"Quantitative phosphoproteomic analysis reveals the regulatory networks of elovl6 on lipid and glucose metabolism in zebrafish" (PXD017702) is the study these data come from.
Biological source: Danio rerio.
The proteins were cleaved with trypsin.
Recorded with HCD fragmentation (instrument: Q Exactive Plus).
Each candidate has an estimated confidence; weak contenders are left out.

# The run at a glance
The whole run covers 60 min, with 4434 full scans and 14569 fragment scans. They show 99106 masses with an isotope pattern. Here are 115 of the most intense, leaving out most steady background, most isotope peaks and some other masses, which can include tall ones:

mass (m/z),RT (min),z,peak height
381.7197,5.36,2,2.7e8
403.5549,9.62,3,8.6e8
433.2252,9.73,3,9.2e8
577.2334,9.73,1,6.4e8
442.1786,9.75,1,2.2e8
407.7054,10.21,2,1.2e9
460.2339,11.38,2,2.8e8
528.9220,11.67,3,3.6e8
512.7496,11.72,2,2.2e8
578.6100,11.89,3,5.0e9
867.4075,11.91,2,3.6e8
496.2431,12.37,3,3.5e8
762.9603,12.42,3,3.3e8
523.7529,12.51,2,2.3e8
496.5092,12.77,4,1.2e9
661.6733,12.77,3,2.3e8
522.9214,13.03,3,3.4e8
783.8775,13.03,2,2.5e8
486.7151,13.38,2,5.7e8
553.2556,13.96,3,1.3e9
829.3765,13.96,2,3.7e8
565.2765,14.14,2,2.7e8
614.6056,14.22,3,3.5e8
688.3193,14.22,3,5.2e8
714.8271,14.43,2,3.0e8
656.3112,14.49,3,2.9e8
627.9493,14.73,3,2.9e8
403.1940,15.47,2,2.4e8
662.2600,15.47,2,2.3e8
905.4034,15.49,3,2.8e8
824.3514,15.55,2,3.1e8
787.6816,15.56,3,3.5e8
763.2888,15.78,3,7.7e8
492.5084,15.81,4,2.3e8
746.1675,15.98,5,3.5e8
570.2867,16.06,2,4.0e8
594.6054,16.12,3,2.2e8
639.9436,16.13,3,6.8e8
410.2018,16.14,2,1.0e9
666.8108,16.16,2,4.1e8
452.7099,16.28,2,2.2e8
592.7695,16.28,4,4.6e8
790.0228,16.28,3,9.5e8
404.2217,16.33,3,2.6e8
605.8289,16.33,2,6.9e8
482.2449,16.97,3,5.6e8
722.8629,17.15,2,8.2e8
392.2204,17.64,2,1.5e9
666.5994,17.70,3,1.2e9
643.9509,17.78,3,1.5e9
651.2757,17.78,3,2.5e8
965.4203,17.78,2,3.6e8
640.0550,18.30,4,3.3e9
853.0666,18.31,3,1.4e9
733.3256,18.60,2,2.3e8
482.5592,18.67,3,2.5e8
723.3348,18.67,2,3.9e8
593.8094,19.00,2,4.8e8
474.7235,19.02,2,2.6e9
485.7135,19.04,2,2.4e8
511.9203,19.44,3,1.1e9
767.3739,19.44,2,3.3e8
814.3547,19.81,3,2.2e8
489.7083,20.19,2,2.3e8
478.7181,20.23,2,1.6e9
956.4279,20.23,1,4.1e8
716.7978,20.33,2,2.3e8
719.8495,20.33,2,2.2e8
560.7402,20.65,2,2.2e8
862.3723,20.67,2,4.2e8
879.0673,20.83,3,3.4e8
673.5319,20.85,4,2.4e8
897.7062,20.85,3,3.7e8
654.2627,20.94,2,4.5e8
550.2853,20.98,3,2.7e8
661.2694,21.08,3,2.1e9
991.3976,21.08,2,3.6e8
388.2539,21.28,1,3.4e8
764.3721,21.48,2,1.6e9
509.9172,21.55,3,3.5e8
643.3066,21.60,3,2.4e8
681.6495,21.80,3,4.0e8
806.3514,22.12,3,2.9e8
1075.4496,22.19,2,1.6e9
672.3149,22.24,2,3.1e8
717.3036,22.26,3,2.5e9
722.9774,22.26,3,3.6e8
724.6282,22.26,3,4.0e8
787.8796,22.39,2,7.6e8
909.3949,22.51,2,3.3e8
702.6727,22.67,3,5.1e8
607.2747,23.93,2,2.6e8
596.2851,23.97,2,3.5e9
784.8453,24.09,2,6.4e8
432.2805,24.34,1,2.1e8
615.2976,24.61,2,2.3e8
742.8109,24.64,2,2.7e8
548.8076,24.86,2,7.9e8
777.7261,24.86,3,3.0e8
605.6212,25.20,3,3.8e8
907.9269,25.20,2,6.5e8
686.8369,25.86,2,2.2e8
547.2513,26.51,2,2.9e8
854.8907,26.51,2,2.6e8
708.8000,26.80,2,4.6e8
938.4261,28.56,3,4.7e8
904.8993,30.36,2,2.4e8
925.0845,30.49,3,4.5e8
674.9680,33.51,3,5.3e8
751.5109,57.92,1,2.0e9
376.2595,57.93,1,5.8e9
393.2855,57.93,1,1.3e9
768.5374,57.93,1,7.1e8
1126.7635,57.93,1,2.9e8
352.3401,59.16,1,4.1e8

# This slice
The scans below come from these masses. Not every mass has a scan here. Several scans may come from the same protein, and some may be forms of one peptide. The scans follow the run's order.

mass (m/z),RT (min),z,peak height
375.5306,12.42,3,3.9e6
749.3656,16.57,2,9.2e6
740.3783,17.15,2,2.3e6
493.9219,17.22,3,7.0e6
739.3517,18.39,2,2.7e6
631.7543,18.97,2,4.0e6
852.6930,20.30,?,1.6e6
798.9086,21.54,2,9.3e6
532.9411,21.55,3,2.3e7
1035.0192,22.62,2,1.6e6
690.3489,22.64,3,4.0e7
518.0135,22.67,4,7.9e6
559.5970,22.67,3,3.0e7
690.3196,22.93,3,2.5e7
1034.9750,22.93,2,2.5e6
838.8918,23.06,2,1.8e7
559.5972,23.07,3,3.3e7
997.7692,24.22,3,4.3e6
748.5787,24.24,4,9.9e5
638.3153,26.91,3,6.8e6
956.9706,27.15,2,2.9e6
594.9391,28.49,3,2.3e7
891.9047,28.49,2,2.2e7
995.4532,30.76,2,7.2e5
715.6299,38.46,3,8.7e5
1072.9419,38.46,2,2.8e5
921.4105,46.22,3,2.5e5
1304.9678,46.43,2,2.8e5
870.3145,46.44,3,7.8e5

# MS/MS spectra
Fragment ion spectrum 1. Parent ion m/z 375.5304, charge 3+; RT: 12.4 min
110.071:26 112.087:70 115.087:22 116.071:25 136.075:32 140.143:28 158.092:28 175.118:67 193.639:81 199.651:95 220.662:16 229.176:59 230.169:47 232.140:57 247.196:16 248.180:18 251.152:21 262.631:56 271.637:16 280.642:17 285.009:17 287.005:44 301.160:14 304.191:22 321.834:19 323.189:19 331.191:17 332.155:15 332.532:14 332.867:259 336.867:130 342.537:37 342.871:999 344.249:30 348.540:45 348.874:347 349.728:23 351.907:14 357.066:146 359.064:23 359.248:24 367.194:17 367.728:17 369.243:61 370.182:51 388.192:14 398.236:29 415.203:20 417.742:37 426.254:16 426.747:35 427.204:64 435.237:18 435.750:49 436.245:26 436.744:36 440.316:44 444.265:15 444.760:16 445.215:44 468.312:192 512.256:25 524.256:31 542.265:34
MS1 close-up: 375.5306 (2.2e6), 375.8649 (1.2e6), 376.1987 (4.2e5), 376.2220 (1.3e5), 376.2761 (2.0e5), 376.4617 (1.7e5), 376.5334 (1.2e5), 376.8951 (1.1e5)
Peak labels: 112.087: imm R-NH3; 158.092: y1-NH3; 175.118: y1; 193.639: b1++; 230.169: whole tag; 232.140: y2; 271.637: y6-H3PO4++; 301.160: y3-H3PO4; 342.871: precursor-H3PO4+++; 388.192: y4-H3PO4; 398.236: b6-H3PO4++; 426.747: b7-H3PO4++; 445.215: y5-H3PO4; 468.312: b2-NH3; 542.265: y6-H3PO4
Suggested sequence: [+229.1629]-RVPGSS[+79.9663]GR
Posterior probability: 0.80
Next best: [+229.1629]-RVPGS[+79.9663]SGR [0.20]
The fragments leave the site open.

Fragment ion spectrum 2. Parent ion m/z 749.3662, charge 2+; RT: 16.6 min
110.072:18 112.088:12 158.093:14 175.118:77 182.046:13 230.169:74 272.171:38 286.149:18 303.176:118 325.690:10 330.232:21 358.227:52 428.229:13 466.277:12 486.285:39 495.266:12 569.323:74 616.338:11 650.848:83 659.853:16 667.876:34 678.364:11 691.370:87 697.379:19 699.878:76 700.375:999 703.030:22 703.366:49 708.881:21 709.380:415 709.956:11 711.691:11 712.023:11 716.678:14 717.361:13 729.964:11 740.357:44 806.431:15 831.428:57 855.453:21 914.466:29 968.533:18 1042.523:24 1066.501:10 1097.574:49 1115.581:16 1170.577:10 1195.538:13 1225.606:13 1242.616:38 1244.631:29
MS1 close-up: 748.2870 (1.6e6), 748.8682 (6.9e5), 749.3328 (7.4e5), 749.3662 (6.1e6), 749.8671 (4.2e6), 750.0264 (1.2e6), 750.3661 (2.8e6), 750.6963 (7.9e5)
Peak labels: 112.088: imm R-NH3; 158.093: y1-NH3; 175.118: y1; 230.169: whole tag; 286.149: y2-NH3; 303.176: y2; 330.232: a1; 358.227: b1; 486.285: b2; 569.323: b3-H3PO4; 616.338: y5; 697.379: b4-H3PO4; 700.375: precursor-H3PO4++; 703.366: y6; 740.357: precursor-H2O++; 831.428: y7; 855.453: b6-H3PO4; 914.466: y8-H3PO4; 968.533: b7-H3PO4; 1042.523: y9-H3PO4; 1066.501: b7; 1097.574: b8-H3PO4
Suggested sequence: [+229.1629]-QQT[+79.9663]QSALEQR
Posterior probability: 0.99

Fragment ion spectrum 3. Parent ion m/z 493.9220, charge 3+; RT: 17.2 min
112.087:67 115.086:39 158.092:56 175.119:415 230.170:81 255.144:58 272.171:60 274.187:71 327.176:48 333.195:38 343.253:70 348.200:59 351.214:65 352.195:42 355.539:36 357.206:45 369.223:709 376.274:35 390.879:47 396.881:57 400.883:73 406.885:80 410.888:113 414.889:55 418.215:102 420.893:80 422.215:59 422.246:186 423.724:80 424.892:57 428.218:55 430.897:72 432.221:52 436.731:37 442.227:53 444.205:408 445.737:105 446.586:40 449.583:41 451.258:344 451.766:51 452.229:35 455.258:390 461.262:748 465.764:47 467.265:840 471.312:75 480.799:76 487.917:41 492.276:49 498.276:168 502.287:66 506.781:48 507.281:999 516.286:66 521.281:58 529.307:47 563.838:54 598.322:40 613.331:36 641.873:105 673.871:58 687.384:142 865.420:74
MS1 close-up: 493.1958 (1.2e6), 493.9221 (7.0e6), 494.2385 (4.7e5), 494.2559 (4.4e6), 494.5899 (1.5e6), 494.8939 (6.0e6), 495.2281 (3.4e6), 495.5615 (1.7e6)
Peak labels: 112.087: imm R-NH3; 158.092: y1-NH3; 175.119: y1; 230.170: whole tag; 255.144: y2-NH3; 272.171: y2; 343.253: b1; 348.200: y6-H3PO4++; 351.214: y3-H2O; 352.195: y3-NH3; 369.223: y3; 422.246: b5++; 461.262: precursor-H3PO4+++; 465.764: b6++; 471.312: b2; 487.917: precursor-H2O+++; 507.281: b7-H3PO4++; 687.384: b4
Suggested sequence: [+229.1629]-LQTDRST[+79.9663]PPR
Posterior probability: 0.95

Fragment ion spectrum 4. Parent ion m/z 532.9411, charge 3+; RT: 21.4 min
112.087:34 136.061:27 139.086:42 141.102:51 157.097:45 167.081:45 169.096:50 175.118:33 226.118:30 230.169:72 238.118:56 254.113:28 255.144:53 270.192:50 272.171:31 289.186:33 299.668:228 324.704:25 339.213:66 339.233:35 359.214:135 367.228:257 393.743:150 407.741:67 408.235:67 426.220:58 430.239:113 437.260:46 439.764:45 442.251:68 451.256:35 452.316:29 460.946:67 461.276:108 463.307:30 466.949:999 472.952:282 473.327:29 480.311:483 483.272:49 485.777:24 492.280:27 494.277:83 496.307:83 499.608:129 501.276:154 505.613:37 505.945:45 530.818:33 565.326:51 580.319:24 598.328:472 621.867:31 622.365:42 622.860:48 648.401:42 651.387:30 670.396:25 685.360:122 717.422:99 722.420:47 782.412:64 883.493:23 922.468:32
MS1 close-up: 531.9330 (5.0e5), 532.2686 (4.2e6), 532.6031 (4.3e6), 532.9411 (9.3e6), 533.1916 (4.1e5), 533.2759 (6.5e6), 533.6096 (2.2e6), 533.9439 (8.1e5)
Peak labels: 112.087: imm R-NH3; 141.102: internal-PA-CO; 169.096: internal-PA; 175.118: y1; 226.118: internal-PAG; 230.169: whole tag; 255.144: y2-NH3; 272.171: y2; 289.186: b3++; 299.668: y6++; 324.704: b4++; 339.233: a1; 359.214: b5-H3PO4++; 367.228: b1; 407.741: b6-H3PO4++; 426.220: y9-H3PO4++; 430.239: y4; 451.256: b7-H3PO4++; 452.316: a2; 480.311: b2; 501.276: y5; 580.319: y6-H2O; 598.328: y6; 648.401: b4; 685.360: y7; 717.422: b5-H3PO4; 782.412: y8; 922.468: y10-H3PO4
Suggested sequence: [+229.1629]-HLPAS[+79.9663]PSPAGTPR
Posterior probability: 0.99

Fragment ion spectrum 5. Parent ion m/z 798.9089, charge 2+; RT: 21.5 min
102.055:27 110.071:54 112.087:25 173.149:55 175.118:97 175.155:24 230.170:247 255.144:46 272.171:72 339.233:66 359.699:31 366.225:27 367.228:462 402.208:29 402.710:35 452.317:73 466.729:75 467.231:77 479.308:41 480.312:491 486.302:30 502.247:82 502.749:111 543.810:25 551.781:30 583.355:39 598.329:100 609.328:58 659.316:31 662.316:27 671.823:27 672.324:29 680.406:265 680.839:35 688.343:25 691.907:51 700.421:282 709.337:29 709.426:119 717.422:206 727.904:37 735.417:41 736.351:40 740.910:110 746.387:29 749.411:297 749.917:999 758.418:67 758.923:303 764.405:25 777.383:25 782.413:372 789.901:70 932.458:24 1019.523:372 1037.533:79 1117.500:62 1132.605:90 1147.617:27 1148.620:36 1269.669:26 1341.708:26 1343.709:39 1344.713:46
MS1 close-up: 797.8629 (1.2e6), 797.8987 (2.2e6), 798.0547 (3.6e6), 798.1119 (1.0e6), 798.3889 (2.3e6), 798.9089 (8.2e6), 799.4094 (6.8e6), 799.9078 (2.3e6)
The same neutral mass as scan 4, in a different charge state and at about the same time. Shared peaks include scan 4's b1, b2, y1, y2, y6 and y8.
Peak labels: 110.071: imm H; 112.087: imm R-NH3; 175.118: y1; 230.170: whole tag; 255.144: y2-NH3; 272.171: y2; 339.233: a1; 367.228: b1; 452.317: a2; 480.312: b2; 598.329: y6; 717.422: b5-H3PO4; 749.917: precursor-H3PO4++; 764.405: y8-H2O; 782.413: y8; 789.901: precursor-H2O++; 1019.523: y11-H3PO4; 1117.500: y11; 1132.605: y12-H3PO4
Suggested sequence: [+229.1629]-HLPAS[+79.9663]PSPAGTPR
Posterior probability: 0.99

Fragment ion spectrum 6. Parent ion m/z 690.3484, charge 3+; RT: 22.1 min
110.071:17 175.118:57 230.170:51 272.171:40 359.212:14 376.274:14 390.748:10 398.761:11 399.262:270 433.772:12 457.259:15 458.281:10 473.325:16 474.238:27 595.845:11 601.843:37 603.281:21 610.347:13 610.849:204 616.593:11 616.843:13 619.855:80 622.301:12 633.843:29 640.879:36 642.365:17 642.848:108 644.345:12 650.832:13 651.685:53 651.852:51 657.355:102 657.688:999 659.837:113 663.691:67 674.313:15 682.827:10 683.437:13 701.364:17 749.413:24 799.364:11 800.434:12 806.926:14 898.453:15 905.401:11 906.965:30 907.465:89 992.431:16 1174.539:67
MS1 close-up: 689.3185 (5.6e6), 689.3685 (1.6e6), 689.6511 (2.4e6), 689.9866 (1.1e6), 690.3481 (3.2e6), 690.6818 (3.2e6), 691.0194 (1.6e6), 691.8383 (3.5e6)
Peak labels: 175.118: y1; 230.170: whole tag; 359.212: b1; 390.748: y5-NH3++; 399.262: y5++; 433.772: y6-H3PO4++; 474.238: b2; 603.281: b3; 657.688: precursor-H3PO4+++; 674.313: b4; 683.437: y4-NH3; 749.413: y13-H3PO4++; 806.926: y14-H3PO4++; 905.401: b7; 992.431: b8; 1174.539: b10-H3PO4
Suggested sequence: [+229.1629]-EDEASSGSLS[+79.9663]PPAK[+229.1629]R
Posterior probability: 0.99

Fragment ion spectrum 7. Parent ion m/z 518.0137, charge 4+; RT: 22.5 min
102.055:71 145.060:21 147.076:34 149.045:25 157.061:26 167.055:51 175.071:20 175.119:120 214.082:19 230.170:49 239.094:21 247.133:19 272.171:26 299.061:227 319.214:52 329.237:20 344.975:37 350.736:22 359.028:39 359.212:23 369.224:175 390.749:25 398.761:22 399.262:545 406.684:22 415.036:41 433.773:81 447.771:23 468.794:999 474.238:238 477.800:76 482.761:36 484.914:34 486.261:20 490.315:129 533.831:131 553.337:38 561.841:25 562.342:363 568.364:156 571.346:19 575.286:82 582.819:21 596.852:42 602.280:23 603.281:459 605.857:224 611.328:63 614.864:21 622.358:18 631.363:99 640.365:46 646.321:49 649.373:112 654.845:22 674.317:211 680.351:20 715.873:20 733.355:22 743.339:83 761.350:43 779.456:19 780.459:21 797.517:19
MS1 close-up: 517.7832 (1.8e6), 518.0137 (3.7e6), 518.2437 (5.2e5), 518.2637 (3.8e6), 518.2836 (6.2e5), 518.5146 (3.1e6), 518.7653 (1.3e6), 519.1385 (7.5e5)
The same neutral mass as scan 6, in a different charge state and at about the same time. Shared peaks include that scan's b1, b2, b3, b4, y1 and y5++.
Peak labels: 102.055: imm E; 145.060: internal-SG; 147.076: internal-SS-CO; 157.061: internal-SS-H2O; 175.071: internal-SS; 175.119: y1; 230.170: whole tag; 350.736: y4++; 359.212: b1; 390.749: y5-NH3++; 399.262: y5++; 433.773: y6-H3PO4++; 474.238: b2; 482.761: y6++; 490.315: y7-H3PO4++; 533.831: y8-H3PO4++; 562.342: y9-H3PO4++; 575.286: a3; 582.819: y8++; 603.281: b3; 605.857: y10-H3PO4++; 611.328: y9++; 646.321: a4; 649.373: y11-H3PO4++; 654.845: y10++; 674.317: b4; 733.355: a5; 743.339: b5-H2O; 761.350: b5; 797.517: y5
Suggested sequence: [+229.1629]-EDEASSGSLS[+79.9663]PPAK[+229.1629]R
Posterior probability: 0.99

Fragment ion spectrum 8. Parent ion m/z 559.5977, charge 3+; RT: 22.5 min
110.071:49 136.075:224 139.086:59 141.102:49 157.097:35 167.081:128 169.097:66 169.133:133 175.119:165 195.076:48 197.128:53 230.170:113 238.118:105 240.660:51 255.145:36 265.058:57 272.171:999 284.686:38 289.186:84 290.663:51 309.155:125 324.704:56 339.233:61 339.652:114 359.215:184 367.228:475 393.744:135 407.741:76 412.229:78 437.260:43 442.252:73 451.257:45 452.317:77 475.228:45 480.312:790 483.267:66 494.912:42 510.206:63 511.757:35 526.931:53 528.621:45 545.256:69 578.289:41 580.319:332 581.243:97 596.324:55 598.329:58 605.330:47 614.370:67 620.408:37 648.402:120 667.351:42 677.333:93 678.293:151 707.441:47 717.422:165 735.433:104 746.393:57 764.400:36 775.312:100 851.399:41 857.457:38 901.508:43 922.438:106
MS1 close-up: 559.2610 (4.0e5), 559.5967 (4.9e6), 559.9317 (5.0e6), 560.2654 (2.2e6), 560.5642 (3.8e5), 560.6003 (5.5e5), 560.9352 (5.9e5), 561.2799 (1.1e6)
Compared with scan 5, the neutral mass is about 79.97 Da heavier. The peaks in common include that scan's b1, b2, y1 and y2. Shifted by that mass: that scan's y6 to 678.293.
Peak labels: 110.071: imm H; 141.102: internal-PA-CO; 169.097: internal-PA; 175.119: y1; 230.170: whole tag; 240.660: b2++; 255.145: y2-NH3; 265.058: internal-S[+79.9663]P; 272.171: y2; 289.186: b3++; 290.663: y6-H3PO4++; 324.704: b4++; 339.233: a1; 339.652: y6++; 359.215: b5-H3PO4++; 367.228: b1; 407.741: b6-H3PO4++; 412.229: y4-H3PO4; 451.257: b7-H3PO4++; 452.317: a2; 480.312: b2; 483.267: y5-H3PO4; 510.206: y4; 526.931: precursor-H3PO4+++; 580.319: y6-H3PO4; 581.243: y5; 620.408: a4; 648.402: b4; 667.351: y7-H3PO4; 678.293: y6; 717.422: b5-H3PO4; 764.400: y8-H3PO4; 901.508: b7-H3PO4
Suggested sequence: [+229.1629]-HLPAS[+79.9663]PSPAGT[+79.9663]PR
Posterior probability: 0.99

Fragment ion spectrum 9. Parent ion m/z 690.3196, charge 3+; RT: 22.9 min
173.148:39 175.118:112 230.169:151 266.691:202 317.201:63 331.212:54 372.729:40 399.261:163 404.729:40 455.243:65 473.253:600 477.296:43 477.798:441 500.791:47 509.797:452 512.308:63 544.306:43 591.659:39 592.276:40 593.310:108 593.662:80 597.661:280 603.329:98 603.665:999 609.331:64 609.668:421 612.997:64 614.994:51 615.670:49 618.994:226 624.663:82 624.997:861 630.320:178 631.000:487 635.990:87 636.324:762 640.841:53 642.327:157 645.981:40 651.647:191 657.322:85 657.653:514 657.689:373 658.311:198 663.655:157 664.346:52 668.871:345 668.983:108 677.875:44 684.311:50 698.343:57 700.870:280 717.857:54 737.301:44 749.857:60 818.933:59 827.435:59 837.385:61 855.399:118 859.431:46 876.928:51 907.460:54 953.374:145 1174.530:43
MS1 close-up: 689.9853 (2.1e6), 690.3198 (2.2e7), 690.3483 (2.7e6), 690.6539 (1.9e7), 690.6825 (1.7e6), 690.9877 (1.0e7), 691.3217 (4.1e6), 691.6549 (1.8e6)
Peak labels: 175.118: y1; 230.169: whole tag; 266.691: y2++; 317.201: b1; 331.212: y3++; 372.729: y4-CH4SO++; 404.729: y4++; 473.253: b3-H3PO4; 477.798: y6-CH4SO++; 500.791: y6-H2O++; 509.797: y6++; 544.306: y7-H3PO4++; 657.653: precursor-H3PO4+++; 668.983: precursor-CH4SO+++; 684.311: precursor-H2O+++; 700.870: y10-H3PO4++; 717.857: y10-CH4SO++; 737.301: b5-H2O; 749.857: y10++; 953.374: b7-H3PO4
Suggested sequence: [+229.1629]-SSS[+79.9663]PSES[+79.9663]PLM[+15.9949]EK[+229.1629]R
Posterior probability: 0.85
Next best: [+229.1629]-SS[+79.9663]SPSES[+79.9663]PLM[+15.9949]EK[+229.1629]R [0.10]
The fragments leave the site open.

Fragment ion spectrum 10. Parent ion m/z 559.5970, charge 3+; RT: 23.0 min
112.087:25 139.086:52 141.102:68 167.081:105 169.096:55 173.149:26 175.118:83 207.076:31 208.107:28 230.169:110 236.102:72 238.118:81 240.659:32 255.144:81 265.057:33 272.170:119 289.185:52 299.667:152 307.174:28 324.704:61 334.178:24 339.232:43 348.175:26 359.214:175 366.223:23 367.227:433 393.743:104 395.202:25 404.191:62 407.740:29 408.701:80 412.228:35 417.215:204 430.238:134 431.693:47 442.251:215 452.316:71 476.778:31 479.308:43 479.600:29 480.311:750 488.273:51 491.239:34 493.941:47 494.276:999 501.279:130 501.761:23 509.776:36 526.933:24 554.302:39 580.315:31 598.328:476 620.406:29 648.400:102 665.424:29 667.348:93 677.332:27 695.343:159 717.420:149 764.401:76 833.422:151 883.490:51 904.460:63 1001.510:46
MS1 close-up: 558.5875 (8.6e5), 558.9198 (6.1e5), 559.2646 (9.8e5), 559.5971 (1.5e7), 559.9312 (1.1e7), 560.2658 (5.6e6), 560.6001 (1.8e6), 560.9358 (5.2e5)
The same precursor as scan 8. A modification may sit on another residue here, which would move the fragments between the two sites. Recurring here: that scan's b1, b2, b2++, b3++, b4, b4++, y1 and y2.
Peak labels: 112.087: imm R-NH3; 141.102: internal-PA-CO; 169.096: internal-PA; 175.118: y1; 230.169: whole tag; 240.659: b2++; 255.144: y2-NH3; 265.057: internal-S[+79.9663]P; 272.170: y2; 289.185: b3++; 299.667: y6++; 324.704: b4++; 334.178: y7-H3PO4++; 339.232: a1; 359.214: b5-H3PO4++; 367.227: b1; 407.740: b6-H3PO4++; 412.228: y4-H2O; 430.238: y4; 431.693: y8++; 452.316: a2; 480.311: b2; 491.239: b7-H3PO4++; 501.279: y5; 526.933: precursor-H3PO4+++; 580.315: y6-H2O; 598.328: y6; 620.406: a4; 648.400: b4; 667.348: y7-H3PO4; 717.420: b5-H3PO4; 764.401: y8-H3PO4
Suggested sequence: [+229.1629]-HLPAS[+79.9663]PS[+79.9663]PAGTPR
Posterior probability: 0.99

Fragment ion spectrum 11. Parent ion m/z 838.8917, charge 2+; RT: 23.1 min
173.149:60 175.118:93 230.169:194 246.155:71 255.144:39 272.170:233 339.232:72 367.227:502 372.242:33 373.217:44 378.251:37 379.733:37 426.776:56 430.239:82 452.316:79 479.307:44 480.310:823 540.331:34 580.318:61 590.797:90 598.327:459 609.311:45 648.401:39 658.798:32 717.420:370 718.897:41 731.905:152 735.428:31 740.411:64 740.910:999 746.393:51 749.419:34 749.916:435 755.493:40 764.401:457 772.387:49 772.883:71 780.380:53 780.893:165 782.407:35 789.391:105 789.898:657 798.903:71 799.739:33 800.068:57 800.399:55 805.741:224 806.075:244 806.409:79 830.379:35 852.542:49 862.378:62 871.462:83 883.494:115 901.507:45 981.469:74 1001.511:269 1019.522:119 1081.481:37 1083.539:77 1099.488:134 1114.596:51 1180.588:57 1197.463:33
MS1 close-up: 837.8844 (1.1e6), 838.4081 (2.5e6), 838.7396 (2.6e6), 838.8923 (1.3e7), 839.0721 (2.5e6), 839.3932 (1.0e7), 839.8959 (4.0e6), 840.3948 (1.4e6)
Same neutral mass as scan 10, at another charge and at about the same time. Recurring here: that scan's b1, b2, b4, y1, y2, y4 and y6.
Peak labels: 175.118: y1; 230.169: whole tag; 255.144: y2-NH3; 272.170: y2; 339.232: a1; 367.227: b1; 373.217: y3; 430.239: y4; 452.316: a2; 480.310: b2; 580.318: y6-H2O; 598.327: y6; 648.401: b4; 717.420: b5-H3PO4; 764.401: y8-H3PO4; 789.898: precursor-H3PO4++; 830.379: precursor-NH3++; 862.378: y8; 981.469: b7-H3PO4; 1099.488: y11-H3PO4; 1197.463: y11
Suggested sequence: [+229.1629]-HLPAS[+79.9663]PS[+79.9663]PAGTPR
Posterior probability: 0.99

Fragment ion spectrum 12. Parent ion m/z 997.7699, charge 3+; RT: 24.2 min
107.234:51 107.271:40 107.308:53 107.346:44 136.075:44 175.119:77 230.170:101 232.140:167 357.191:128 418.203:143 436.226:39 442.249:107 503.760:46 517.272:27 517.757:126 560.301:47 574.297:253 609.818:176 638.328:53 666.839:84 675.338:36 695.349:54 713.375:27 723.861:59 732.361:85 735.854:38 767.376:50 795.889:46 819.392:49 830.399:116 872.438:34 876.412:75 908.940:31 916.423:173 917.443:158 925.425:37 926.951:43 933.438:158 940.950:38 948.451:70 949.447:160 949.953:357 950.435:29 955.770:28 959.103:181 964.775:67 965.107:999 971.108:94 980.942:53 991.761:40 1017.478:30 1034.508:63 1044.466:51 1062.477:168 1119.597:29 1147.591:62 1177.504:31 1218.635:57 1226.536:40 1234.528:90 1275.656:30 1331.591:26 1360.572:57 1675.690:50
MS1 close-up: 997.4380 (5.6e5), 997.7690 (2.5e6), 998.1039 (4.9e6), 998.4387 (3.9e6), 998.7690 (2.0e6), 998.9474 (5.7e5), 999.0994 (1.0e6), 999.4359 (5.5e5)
Peak labels: 136.075: imm Y; 175.119: y1; 230.170: whole tag; 232.140: y2; 357.191: b4++; 418.203: y4; 436.226: b6++; 442.249: b2; 517.272: y5; 517.757: b7++; 574.297: y6; 609.818: b9++; 638.328: b10++; 666.839: b11++; 675.338: y7; 695.349: b12++; 713.375: b4; 723.861: b13++; 732.361: y8; 767.376: b14++; 795.889: b15++; 819.392: y9; 830.399: b16-H3PO4++; 876.412: y10; 933.438: y11; 965.107: precursor-H3PO4+++; 980.942: b19-H3PO4++; 991.761: precursor-H2O+++; 1017.478: b7-NH3; 1034.508: b7; 1044.466: y12-H2O; 1062.477: y12; 1119.597: a8; 1147.591: b8; 1177.504: y13; 1218.635: b9; 1226.536: y28-H3PO4++; 1234.528: y14; 1275.656: b10; 1331.591: b28-H3PO4++; 1360.572: y16-H3PO4; 1675.690: y21-H3PO4
Suggested sequence: [+229.1629]-PDRDSAYLAGGGGSGS[+79.9663]GDEGGSGTGVGEGR
Posterior probability: 0.99

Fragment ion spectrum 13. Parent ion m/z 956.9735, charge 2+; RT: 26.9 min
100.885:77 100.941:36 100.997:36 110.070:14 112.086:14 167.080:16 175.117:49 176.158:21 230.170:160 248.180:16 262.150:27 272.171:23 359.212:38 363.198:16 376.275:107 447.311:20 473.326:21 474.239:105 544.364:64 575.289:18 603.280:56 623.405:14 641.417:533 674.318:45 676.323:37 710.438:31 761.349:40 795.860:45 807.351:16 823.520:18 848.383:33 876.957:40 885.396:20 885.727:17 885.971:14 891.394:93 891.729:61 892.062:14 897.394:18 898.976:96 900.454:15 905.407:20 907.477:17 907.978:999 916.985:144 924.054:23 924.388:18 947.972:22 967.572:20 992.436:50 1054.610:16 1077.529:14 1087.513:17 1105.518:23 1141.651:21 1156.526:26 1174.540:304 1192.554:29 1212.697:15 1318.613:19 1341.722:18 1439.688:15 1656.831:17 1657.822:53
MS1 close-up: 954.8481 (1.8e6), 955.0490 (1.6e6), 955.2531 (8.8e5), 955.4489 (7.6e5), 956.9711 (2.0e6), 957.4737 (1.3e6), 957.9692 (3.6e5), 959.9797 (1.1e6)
Compared with scan 6, the neutral mass is about 156.09 Da lighter. The peaks in common include that scan's b1, b2, b3, b4, b7 and b8.
Peak labels: 230.170: whole tag; 359.212: b1; 376.275: y1; 447.311: y2; 474.239: b2; 544.364: y3; 575.289: a3; 603.280: b3; 623.405: y4-H2O; 641.417: y4; 674.318: b4; 710.438: y5-H3PO4; 761.349: b5; 823.520: y6-H3PO4; 848.383: b6; 905.407: b7; 907.978: precursor-H3PO4++; 967.572: y8-H3PO4; 992.436: b8; 1054.610: y9-H3PO4; 1077.529: a9; 1087.513: b9-H2O; 1105.518: b9; 1174.540: b10-H3PO4; 1341.722: y12-H3PO4; 1439.688: y12
Suggested sequence: [+229.1629]-EDEASSGSLS[+79.9663]PPAK[+229.1629]
Posterior probability: 0.99

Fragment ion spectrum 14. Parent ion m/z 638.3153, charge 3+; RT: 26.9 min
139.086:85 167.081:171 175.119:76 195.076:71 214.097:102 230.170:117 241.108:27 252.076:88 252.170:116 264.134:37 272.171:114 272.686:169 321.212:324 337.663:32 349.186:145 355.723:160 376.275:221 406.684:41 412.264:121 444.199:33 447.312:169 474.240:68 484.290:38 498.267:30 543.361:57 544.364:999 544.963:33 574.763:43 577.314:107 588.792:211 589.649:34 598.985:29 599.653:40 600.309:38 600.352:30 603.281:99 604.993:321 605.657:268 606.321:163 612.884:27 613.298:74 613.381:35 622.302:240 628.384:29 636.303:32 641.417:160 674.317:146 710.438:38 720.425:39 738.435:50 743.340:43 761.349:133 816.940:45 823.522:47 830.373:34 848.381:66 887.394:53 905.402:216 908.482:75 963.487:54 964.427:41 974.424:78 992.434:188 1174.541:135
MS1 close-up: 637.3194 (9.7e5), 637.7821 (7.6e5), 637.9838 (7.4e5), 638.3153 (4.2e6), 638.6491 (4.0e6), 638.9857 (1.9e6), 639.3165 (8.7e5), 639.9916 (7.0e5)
The same neutral mass as scan 13, at another charge and at about the same time. Shared peaks include scan 13's b5, b6, b7, b8, y1, y2, y3 and y4.
Peak labels: 230.170: whole tag; 272.686: y3++; 321.212: y4++; 355.723: y5-H3PO4++; 376.275: y1; 412.264: y6-H3PO4++; 447.312: y2; 474.240: b2; 484.290: y8-H3PO4++; 544.364: y3; 603.281: b3; 605.657: precursor-H3PO4+++; 641.417: y4; 674.317: b4; 710.438: y5-H3PO4; 743.340: b5-H2O; 761.349: b5; 823.522: y6-H3PO4; 830.373: b6-H2O; 848.381: b6; 887.394: b7-H2O; 905.402: b7; 974.424: b8-H2O; 992.434: b8; 1174.541: b10-H3PO4
Suggested sequence: [+229.1629]-EDEASSGSLS[+79.9663]PPAK[+229.1629]
Posterior probability: 0.99

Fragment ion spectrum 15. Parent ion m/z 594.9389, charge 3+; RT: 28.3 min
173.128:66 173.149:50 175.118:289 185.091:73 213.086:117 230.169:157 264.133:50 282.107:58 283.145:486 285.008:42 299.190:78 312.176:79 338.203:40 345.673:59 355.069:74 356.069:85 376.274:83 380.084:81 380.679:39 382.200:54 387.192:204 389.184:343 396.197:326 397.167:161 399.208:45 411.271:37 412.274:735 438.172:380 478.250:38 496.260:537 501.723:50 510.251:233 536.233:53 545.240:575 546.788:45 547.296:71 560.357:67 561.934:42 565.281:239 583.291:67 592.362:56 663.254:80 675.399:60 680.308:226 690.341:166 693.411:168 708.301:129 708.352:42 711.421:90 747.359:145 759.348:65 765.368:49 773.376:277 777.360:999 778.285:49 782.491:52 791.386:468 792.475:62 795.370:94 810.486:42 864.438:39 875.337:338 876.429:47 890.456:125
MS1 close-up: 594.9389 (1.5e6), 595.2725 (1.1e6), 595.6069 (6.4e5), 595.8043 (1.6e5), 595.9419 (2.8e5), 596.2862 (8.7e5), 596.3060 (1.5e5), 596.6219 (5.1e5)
Peak labels: 175.118: y1; 185.091: internal-PS; 213.086: internal-PD; 230.169: whole tag; 283.145: y5-H3PO4++; 312.176: y2; 380.084: internal-PDS[+79.9663]; 389.184: y7-H3PO4++; 397.167: b1; 399.208: y3; 412.274: b2-H3PO4; 438.172: y7++; 478.250: y4-H2O; 496.260: y4; 510.251: b2; 565.281: y5-H3PO4; 663.254: y5; 680.308: y6-H3PO4; 690.341: b4-H2O; 708.352: b4; 711.421: b5-H3PO4; 777.360: y7-H3PO4; 778.285: y6; 791.386: b5-H2O; 810.486: b6-H3PO4; 875.337: y7; 876.429: y8-H3PO4; 890.456: b6-H2O
Suggested sequence: [+229.1629]-S[+79.9663]LPTTVPDS[+79.9663]PSHR
Posterior probability: 0.99

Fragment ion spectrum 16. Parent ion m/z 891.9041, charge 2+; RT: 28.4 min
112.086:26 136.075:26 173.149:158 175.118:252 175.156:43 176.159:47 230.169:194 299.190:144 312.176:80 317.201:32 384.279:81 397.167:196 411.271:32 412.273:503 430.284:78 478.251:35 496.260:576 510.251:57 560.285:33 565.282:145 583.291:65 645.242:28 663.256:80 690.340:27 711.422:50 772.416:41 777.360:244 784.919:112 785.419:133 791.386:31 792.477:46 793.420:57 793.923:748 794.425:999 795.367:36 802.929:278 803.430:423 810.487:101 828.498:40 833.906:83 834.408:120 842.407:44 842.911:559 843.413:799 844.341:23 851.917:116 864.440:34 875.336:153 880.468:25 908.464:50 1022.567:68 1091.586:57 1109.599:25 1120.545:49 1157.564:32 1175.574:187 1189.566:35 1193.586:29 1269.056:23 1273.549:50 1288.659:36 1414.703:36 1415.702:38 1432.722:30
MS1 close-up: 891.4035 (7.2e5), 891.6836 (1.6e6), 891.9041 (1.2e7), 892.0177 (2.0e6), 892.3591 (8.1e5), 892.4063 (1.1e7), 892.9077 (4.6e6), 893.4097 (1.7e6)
Same neutral mass as scan 15, in a different charge state and at about the same time. Shared peaks include scan 15's b1, b2, y1, y2, y4, y5 and y7.
Peak labels: 112.086: imm R-NH3; 175.118: y1; 230.169: whole tag; 312.176: y2; 397.167: b1; 412.273: b2-H3PO4; 478.251: y4-H2O; 496.260: y4; 510.251: b2; 565.282: y5-H3PO4; 645.242: y5-H2O; 663.256: y5; 690.340: b4-H2O; 711.422: b5-H3PO4; 777.360: y7-H3PO4; 791.386: b5-H2O; 810.487: b6-H3PO4; 842.911: precursor-H3PO4++; 843.413: precursor-H3PO4++ iso1; 875.336: y7; 880.468: a6; 908.464: b6; 1022.567: b8-H3PO4; 1120.545: b8; 1175.574: y11-H3PO4; 1189.566: b9-H3PO4; 1273.549: y11; 1288.659: y12-H3PO4
Suggested sequence: [+229.1629]-S[+79.9663]LPTTVPDS[+79.9663]PSHR
Posterior probability: 0.95

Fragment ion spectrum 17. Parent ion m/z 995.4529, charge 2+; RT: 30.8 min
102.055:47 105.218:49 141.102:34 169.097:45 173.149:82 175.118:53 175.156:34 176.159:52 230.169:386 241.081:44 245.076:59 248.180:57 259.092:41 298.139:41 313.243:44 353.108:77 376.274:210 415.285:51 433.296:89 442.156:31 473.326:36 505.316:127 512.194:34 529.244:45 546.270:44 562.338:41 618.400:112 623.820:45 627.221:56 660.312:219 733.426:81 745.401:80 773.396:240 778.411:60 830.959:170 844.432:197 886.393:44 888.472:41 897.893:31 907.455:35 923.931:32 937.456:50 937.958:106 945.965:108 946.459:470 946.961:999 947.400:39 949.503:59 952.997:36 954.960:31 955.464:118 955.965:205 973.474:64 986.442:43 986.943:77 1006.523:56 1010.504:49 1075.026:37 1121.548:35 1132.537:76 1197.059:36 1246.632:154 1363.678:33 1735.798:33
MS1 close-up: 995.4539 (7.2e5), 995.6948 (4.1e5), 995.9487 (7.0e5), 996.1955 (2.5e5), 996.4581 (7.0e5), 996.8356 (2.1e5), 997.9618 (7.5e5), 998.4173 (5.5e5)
Peak labels: 102.055: imm E; 230.169: whole tag; 376.274: y1; 415.285: y2-H2O; 433.296: y2; 512.194: b2; 529.244: b3-H3PO4; 562.338: y3; 627.221: b3; 778.411: y5; 886.393: b6-H3PO4; 907.455: y6; 946.459: precursor-H3PO4++; 946.961: precursor-H3PO4++ iso1; 986.442: precursor-H2O++; 986.943: precursor-NH3++; 1006.523: y7; 1121.548: y8; 1363.678: y10
Suggested sequence: [+229.1629]-S[+79.9663]DDELDVESEEGK[+229.1629]
Posterior probability: 0.95

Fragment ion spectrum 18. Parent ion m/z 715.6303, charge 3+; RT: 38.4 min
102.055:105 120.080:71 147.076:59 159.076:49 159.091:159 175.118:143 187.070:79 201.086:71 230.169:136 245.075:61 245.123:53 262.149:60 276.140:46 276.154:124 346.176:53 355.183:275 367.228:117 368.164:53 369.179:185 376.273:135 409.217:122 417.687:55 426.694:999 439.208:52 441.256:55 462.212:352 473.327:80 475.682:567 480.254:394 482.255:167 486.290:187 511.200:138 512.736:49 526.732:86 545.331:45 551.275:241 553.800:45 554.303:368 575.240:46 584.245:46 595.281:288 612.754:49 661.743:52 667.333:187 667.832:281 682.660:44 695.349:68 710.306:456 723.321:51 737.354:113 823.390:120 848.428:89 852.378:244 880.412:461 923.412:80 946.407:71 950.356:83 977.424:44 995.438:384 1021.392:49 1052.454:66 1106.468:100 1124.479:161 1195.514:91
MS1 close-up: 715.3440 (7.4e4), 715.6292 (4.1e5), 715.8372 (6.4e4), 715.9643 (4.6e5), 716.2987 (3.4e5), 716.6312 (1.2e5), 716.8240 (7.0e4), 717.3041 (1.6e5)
Peak labels: 102.055: imm E; 120.080: imm F; 159.076: internal-DA-CO; 159.091: imm W; 175.118: y1; 187.070: internal-DA; 201.086: internal-AE; 230.169: whole tag; 245.075: internal-ED; 245.123: y2-NH3; 262.149: y2; 276.140: b3-H3PO4++; 367.228: b1; 369.179: b4-H3PO4++; 409.217: y3; 426.694: b5-H3PO4++; 462.212: b6-H3PO4++; 475.682: b5++; 480.254: y4; 482.255: b2; 511.200: b6++; 526.732: b7-H3PO4++; 551.275: b3-H3PO4; 584.245: b8-H3PO4++; 595.281: y5; 612.754: b9-H3PO4++; 661.743: b9++; 710.306: y6; 737.354: b4-H3PO4; 823.390: y7; 852.378: b5-H3PO4; 880.412: y8; 923.412: b6-H3PO4; 950.356: b5; 977.424: y9-H2O; 995.438: y9; 1021.392: b6; 1052.454: b7-H3PO4; 1106.468: y10-H2O; 1124.479: y10; 1195.514: y11
Suggested sequence: [+229.1629]-HDS[+79.9663]WDAEDGLDDAFSR
Posterior probability: 0.99

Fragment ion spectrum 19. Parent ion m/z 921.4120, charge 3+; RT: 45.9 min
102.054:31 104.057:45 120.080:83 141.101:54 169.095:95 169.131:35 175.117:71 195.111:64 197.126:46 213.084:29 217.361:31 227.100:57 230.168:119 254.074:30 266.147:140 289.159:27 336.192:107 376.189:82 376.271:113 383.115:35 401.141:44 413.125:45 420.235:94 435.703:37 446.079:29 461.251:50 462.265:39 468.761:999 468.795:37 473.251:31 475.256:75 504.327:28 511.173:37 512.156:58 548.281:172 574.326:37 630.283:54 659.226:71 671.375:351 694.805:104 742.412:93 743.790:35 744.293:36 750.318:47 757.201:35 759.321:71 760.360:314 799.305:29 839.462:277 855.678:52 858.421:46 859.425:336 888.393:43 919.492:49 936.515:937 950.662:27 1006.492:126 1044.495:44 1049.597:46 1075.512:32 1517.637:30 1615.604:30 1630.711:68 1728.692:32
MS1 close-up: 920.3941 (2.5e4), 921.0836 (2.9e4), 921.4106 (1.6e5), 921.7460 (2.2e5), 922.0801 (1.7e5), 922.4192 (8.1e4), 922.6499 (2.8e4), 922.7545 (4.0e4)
Peak labels: 102.054: imm E; 120.080: imm F; 141.101: internal-PA-CO; 169.095: internal-PA; 169.131: internal-PV-CO; 175.117: y1; 195.111: internal-PP; 197.126: internal-PV; 213.084: internal-PD; 230.168: whole tag; 266.147: internal-PPA; 289.159: y2; 336.192: y6++; 376.189: y3; 420.235: y8++; 461.251: b3; 462.265: internal-PPAPV; 468.761: y9++; 475.256: y4; 548.281: b4; 574.326: y5; 671.375: y6; 742.412: y7; 760.360: b6; 839.462: y8; 859.425: b7; 919.492: y9-NH3; 936.515: y9; 1006.492: b8; 1049.597: y10; 1075.512: b9-H3PO4; 1615.604: b13-H3PO4; 1728.692: b14-H3PO4
Suggested sequence: [+229.1629]-SSGSPDVFS[+79.9663]S[+79.9663]DEELPPAPVVSNR
Posterior probability: 0.99

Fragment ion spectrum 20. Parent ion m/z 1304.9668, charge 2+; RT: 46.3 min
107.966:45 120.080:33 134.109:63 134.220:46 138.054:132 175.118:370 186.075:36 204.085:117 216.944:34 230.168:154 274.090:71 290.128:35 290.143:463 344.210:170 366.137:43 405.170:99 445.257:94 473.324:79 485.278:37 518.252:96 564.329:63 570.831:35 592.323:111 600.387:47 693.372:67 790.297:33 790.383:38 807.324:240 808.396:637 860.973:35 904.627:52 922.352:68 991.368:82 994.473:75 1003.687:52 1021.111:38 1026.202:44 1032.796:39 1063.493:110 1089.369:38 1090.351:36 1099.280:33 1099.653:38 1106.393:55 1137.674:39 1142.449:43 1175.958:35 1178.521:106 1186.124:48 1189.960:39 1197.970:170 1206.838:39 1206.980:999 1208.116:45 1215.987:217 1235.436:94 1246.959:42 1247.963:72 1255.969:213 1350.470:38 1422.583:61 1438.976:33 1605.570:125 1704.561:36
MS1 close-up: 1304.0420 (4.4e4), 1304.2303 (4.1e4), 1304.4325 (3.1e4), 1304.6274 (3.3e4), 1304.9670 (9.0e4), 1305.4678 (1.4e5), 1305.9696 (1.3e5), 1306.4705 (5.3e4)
Peak labels: 120.080: imm F; 175.118: y1; 230.168: whole tag; 290.143: y2; 344.210: b1; 405.170: y3; 445.257: b2; 518.252: y4; 564.329: a3; 592.323: b3; 693.372: b4; 790.297: y6-NH3; 790.383: b5-H2O; 807.324: y6; 808.396: b5; 922.352: y7; 991.368: y8-H3PO4; 994.473: b6; 1063.493: b7-H3PO4; 1106.393: y9-H3PO4; 1178.521: b8-H3PO4; 1235.436: y10-H3PO4; 1255.969: precursor-H3PO4++; 1350.470: y11-H3PO4; 1422.583: b10-H3PO4
Suggested sequence: [+229.1629]-NTFTDWS[+79.9663]DEDS[+79.9663]DC[+57.0215]EIDDR
Posterior probability: 0.99

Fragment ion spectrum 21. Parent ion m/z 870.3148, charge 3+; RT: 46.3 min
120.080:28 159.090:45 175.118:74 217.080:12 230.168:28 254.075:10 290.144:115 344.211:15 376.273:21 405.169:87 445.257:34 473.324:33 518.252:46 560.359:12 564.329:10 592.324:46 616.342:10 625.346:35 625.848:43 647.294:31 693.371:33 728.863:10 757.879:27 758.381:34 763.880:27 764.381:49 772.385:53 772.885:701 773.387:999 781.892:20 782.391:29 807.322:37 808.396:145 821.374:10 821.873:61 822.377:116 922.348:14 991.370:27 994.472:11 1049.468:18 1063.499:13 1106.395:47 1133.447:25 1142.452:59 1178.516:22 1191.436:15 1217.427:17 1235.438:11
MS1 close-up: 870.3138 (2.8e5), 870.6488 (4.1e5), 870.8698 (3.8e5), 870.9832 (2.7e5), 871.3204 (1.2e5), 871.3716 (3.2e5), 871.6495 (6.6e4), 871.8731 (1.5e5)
The same neutral mass as scan 20, at another charge and at about the same time. The peaks in common include that scan's b5, b6, y1, y2, y3, y4, y6 and y7.
Peak labels: 120.080: imm F; 159.090: imm W; 175.118: y1; 230.168: whole tag; 290.144: y2; 344.211: b1; 405.169: y3; 445.257: b2; 518.252: y4; 564.329: a3; 592.324: b3; 647.294: y5; 693.371: b4; 807.322: y6; 808.396: b5; 922.348: y7; 991.370: y8-H3PO4; 994.472: b6; 1063.499: b7-H3PO4; 1106.395: y9-H3PO4; 1178.516: b8-H3PO4; 1235.438: y10-H3PO4
Suggested sequence: [+229.1629]-NTFTDWS[+79.9663]DEDS[+79.9663]DC[+57.0215]EIDDR
Posterior probability: 0.99

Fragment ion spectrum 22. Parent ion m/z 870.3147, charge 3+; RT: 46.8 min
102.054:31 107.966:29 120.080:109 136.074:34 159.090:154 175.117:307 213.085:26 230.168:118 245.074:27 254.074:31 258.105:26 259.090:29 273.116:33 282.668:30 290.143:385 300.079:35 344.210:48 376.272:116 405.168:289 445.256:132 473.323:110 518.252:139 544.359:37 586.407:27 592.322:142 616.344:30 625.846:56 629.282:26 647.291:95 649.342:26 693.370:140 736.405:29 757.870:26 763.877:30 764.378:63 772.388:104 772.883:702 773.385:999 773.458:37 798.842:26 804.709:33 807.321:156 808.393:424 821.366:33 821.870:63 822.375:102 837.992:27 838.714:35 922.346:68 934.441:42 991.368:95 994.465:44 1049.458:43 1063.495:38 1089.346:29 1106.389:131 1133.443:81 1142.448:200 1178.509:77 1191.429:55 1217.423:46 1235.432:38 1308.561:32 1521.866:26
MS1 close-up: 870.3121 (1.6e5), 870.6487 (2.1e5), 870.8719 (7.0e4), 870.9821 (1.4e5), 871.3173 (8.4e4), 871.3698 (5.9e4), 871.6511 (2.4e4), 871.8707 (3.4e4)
Same precursor as scan 21. Recurring here: scan 21's b6, y1, y2, y3, y4, y5, y6 and y7.
Peak labels: 102.054: imm E; 120.080: imm F; 159.090: imm W; 175.117: y1; 230.168: whole tag; 245.074: internal-DE; 273.116: y2-NH3; 290.143: y2; 344.210: b1; 405.168: y3; 445.256: b2; 518.252: y4; 592.322: b3; 629.282: y5-H2O; 647.291: y5; 693.370: b4; 807.321: y6; 808.393: b5; 922.346: y7; 991.368: y8-H3PO4; 994.465: b6; 1063.495: b7-H3PO4; 1089.346: y8; 1106.389: y9-H3PO4; 1178.509: b8-H3PO4; 1235.432: y10-H3PO4
Suggested sequence: [+229.1629]-NTFTDWS[+79.9663]DEDS[+79.9663]DC[+57.0215]EIDDR
Posterior probability: 0.99

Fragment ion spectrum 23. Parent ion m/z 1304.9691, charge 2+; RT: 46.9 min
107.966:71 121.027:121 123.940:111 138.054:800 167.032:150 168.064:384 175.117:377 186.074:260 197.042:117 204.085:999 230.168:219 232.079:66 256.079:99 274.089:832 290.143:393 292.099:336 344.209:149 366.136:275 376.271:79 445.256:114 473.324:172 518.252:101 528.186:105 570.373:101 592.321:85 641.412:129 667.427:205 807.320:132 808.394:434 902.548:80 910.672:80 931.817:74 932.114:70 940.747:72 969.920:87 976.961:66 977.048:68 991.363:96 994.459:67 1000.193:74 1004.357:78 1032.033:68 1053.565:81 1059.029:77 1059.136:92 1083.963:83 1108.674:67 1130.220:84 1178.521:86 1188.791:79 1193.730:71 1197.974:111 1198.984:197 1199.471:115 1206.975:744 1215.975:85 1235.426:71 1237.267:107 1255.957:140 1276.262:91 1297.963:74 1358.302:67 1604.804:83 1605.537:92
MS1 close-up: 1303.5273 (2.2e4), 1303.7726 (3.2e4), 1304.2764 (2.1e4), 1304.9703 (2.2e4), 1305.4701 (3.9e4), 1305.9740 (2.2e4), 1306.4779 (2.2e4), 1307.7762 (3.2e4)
Same neutral mass as scan 21, at another charge. Recurring here: that scan's b1, b2, b3, b5, y1, y2, y4 and y6.
Peak labels: 175.117: y1; 230.168: whole tag; 290.143: y2; 344.209: b1; 445.256: b2; 518.252: y4; 592.321: b3; 807.320: y6; 808.394: b5; 991.363: y8-H3PO4; 1178.521: b8-H3PO4; 1235.426: y10-H3PO4; 1255.957: precursor-H3PO4++
Suggested sequence: [+229.1629]-NTFTDWS[+79.9663]DEDS[+79.9663]DC[+57.0215]EIDDR
Posterior probability: 0.99

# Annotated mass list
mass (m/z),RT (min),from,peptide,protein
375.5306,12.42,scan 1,[+229.1629]-RVPGSS[+79.9663]GR (site uncertain),oxsr1a
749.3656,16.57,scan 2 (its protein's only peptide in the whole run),[+229.1629]-QQT[+79.9663]QSALEQR,c2cd5 (rests on one peptide)
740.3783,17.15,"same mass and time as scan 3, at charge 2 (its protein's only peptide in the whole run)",[+229.1629]-LQTDRST[+79.9663]PPR,clocka (rests on one peptide)
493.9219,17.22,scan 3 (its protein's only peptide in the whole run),[+229.1629]-LQTDRST[+79.9663]PPR,clocka (rests on one peptide)
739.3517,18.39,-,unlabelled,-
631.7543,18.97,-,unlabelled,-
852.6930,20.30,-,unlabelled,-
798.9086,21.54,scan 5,[+229.1629]-HLPAS[+79.9663]PSPAGTPR,larp1
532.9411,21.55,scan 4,[+229.1629]-HLPAS[+79.9663]PSPAGTPR,larp1
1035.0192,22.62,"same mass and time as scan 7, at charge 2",[+229.1629]-EDEASSGSLS[+79.9663]PPAK[+229.1629]R,acss2
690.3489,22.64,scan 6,[+229.1629]-EDEASSGSLS[+79.9663]PPAK[+229.1629]R,acss2
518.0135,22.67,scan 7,[+229.1629]-EDEASSGSLS[+79.9663]PPAK[+229.1629]R,acss2
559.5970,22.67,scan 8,[+229.1629]-HLPAS[+79.9663]PSPAGT[+79.9663]PR,larp1
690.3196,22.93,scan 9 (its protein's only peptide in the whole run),[+229.1629]-SSS[+79.9663]PSES[+79.9663]PLM[+15.9949]EK[+229.1629]R (site uncertain),slc20a1b (rests on one peptide)
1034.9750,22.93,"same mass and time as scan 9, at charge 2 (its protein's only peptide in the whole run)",[+229.1629]-SSS[+79.9663]PSES[+79.9663]PLM[+15.9949]EK[+229.1629]R (site uncertain),slc20a1b (rests on one peptide)
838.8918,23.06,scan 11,[+229.1629]-HLPAS[+79.9663]PS[+79.9663]PAGTPR,larp1
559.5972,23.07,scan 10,[+229.1629]-HLPAS[+79.9663]PS[+79.9663]PAGTPR,larp1
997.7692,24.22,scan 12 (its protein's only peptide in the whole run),[+229.1629]-PDRDSAYLAGGGGSGS[+79.9663]GDEGGSGTGVGEGR,zc3h10 (rests on one peptide)
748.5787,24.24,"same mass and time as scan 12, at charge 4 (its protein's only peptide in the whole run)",[+229.1629]-PDRDSAYLAGGGGSGS[+79.9663]GDEGGSGTGVGEGR,zc3h10 (rests on one peptide)
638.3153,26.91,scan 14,[+229.1629]-EDEASSGSLS[+79.9663]PPAK[+229.1629],acss2
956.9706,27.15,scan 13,[+229.1629]-EDEASSGSLS[+79.9663]PPAK[+229.1629],acss2
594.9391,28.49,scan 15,[+229.1629]-S[+79.9663]LPTTVPDS[+79.9663]PSHR,larp1
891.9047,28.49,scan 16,[+229.1629]-S[+79.9663]LPTTVPDS[+79.9663]PSHR,larp1
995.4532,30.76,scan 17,[+229.1629]-S[+79.9663]DDELDVESEEGK[+229.1629],oxsr1a
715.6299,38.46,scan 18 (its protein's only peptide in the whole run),[+229.1629]-HDS[+79.9663]WDAEDGLDDAFSR,si:dkey-71h2.2 (rests on one peptide)
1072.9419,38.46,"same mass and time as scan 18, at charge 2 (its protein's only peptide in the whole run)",[+229.1629]-HDS[+79.9663]WDAEDGLDDAFSR,si:dkey-71h2.2 (rests on one peptide)
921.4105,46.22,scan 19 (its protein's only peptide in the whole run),[+229.1629]-SSGSPDVFS[+79.9663]S[+79.9663]DEELPPAPVVSNR,tmpoa (rests on one peptide)
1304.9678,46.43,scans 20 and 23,[+229.1629]-NTFTDWS[+79.9663]DEDS[+79.9663]DC[+57.0215]EIDDR,larp1
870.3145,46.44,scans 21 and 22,[+229.1629]-NTFTDWS[+79.9663]DEDS[+79.9663]DC[+57.0215]EIDDR,larp1

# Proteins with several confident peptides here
- Scans 1 and 17: 2 peptides of non-specific serine/threonine protein kinase (oxsr1a, A5PLJ7). These scans cover residues 320-327 and 339-351 of its 515 residues.
- Scans 4, 5, 8, 10, 11, 15, 16, 20, 21, 22 and 23: 3 peptides of La-related protein 1 isoform X1 (larp1, A0A8M9P457). These scans cover residues 417-429, 519-536 and 670-682 of its 993 residues.
- Scans 6, 7, 13 and 14: 2 peptides of Propionate--CoA ligase (acss2, F1QAA7). These scans cover residues 239-253 of its 698 residues.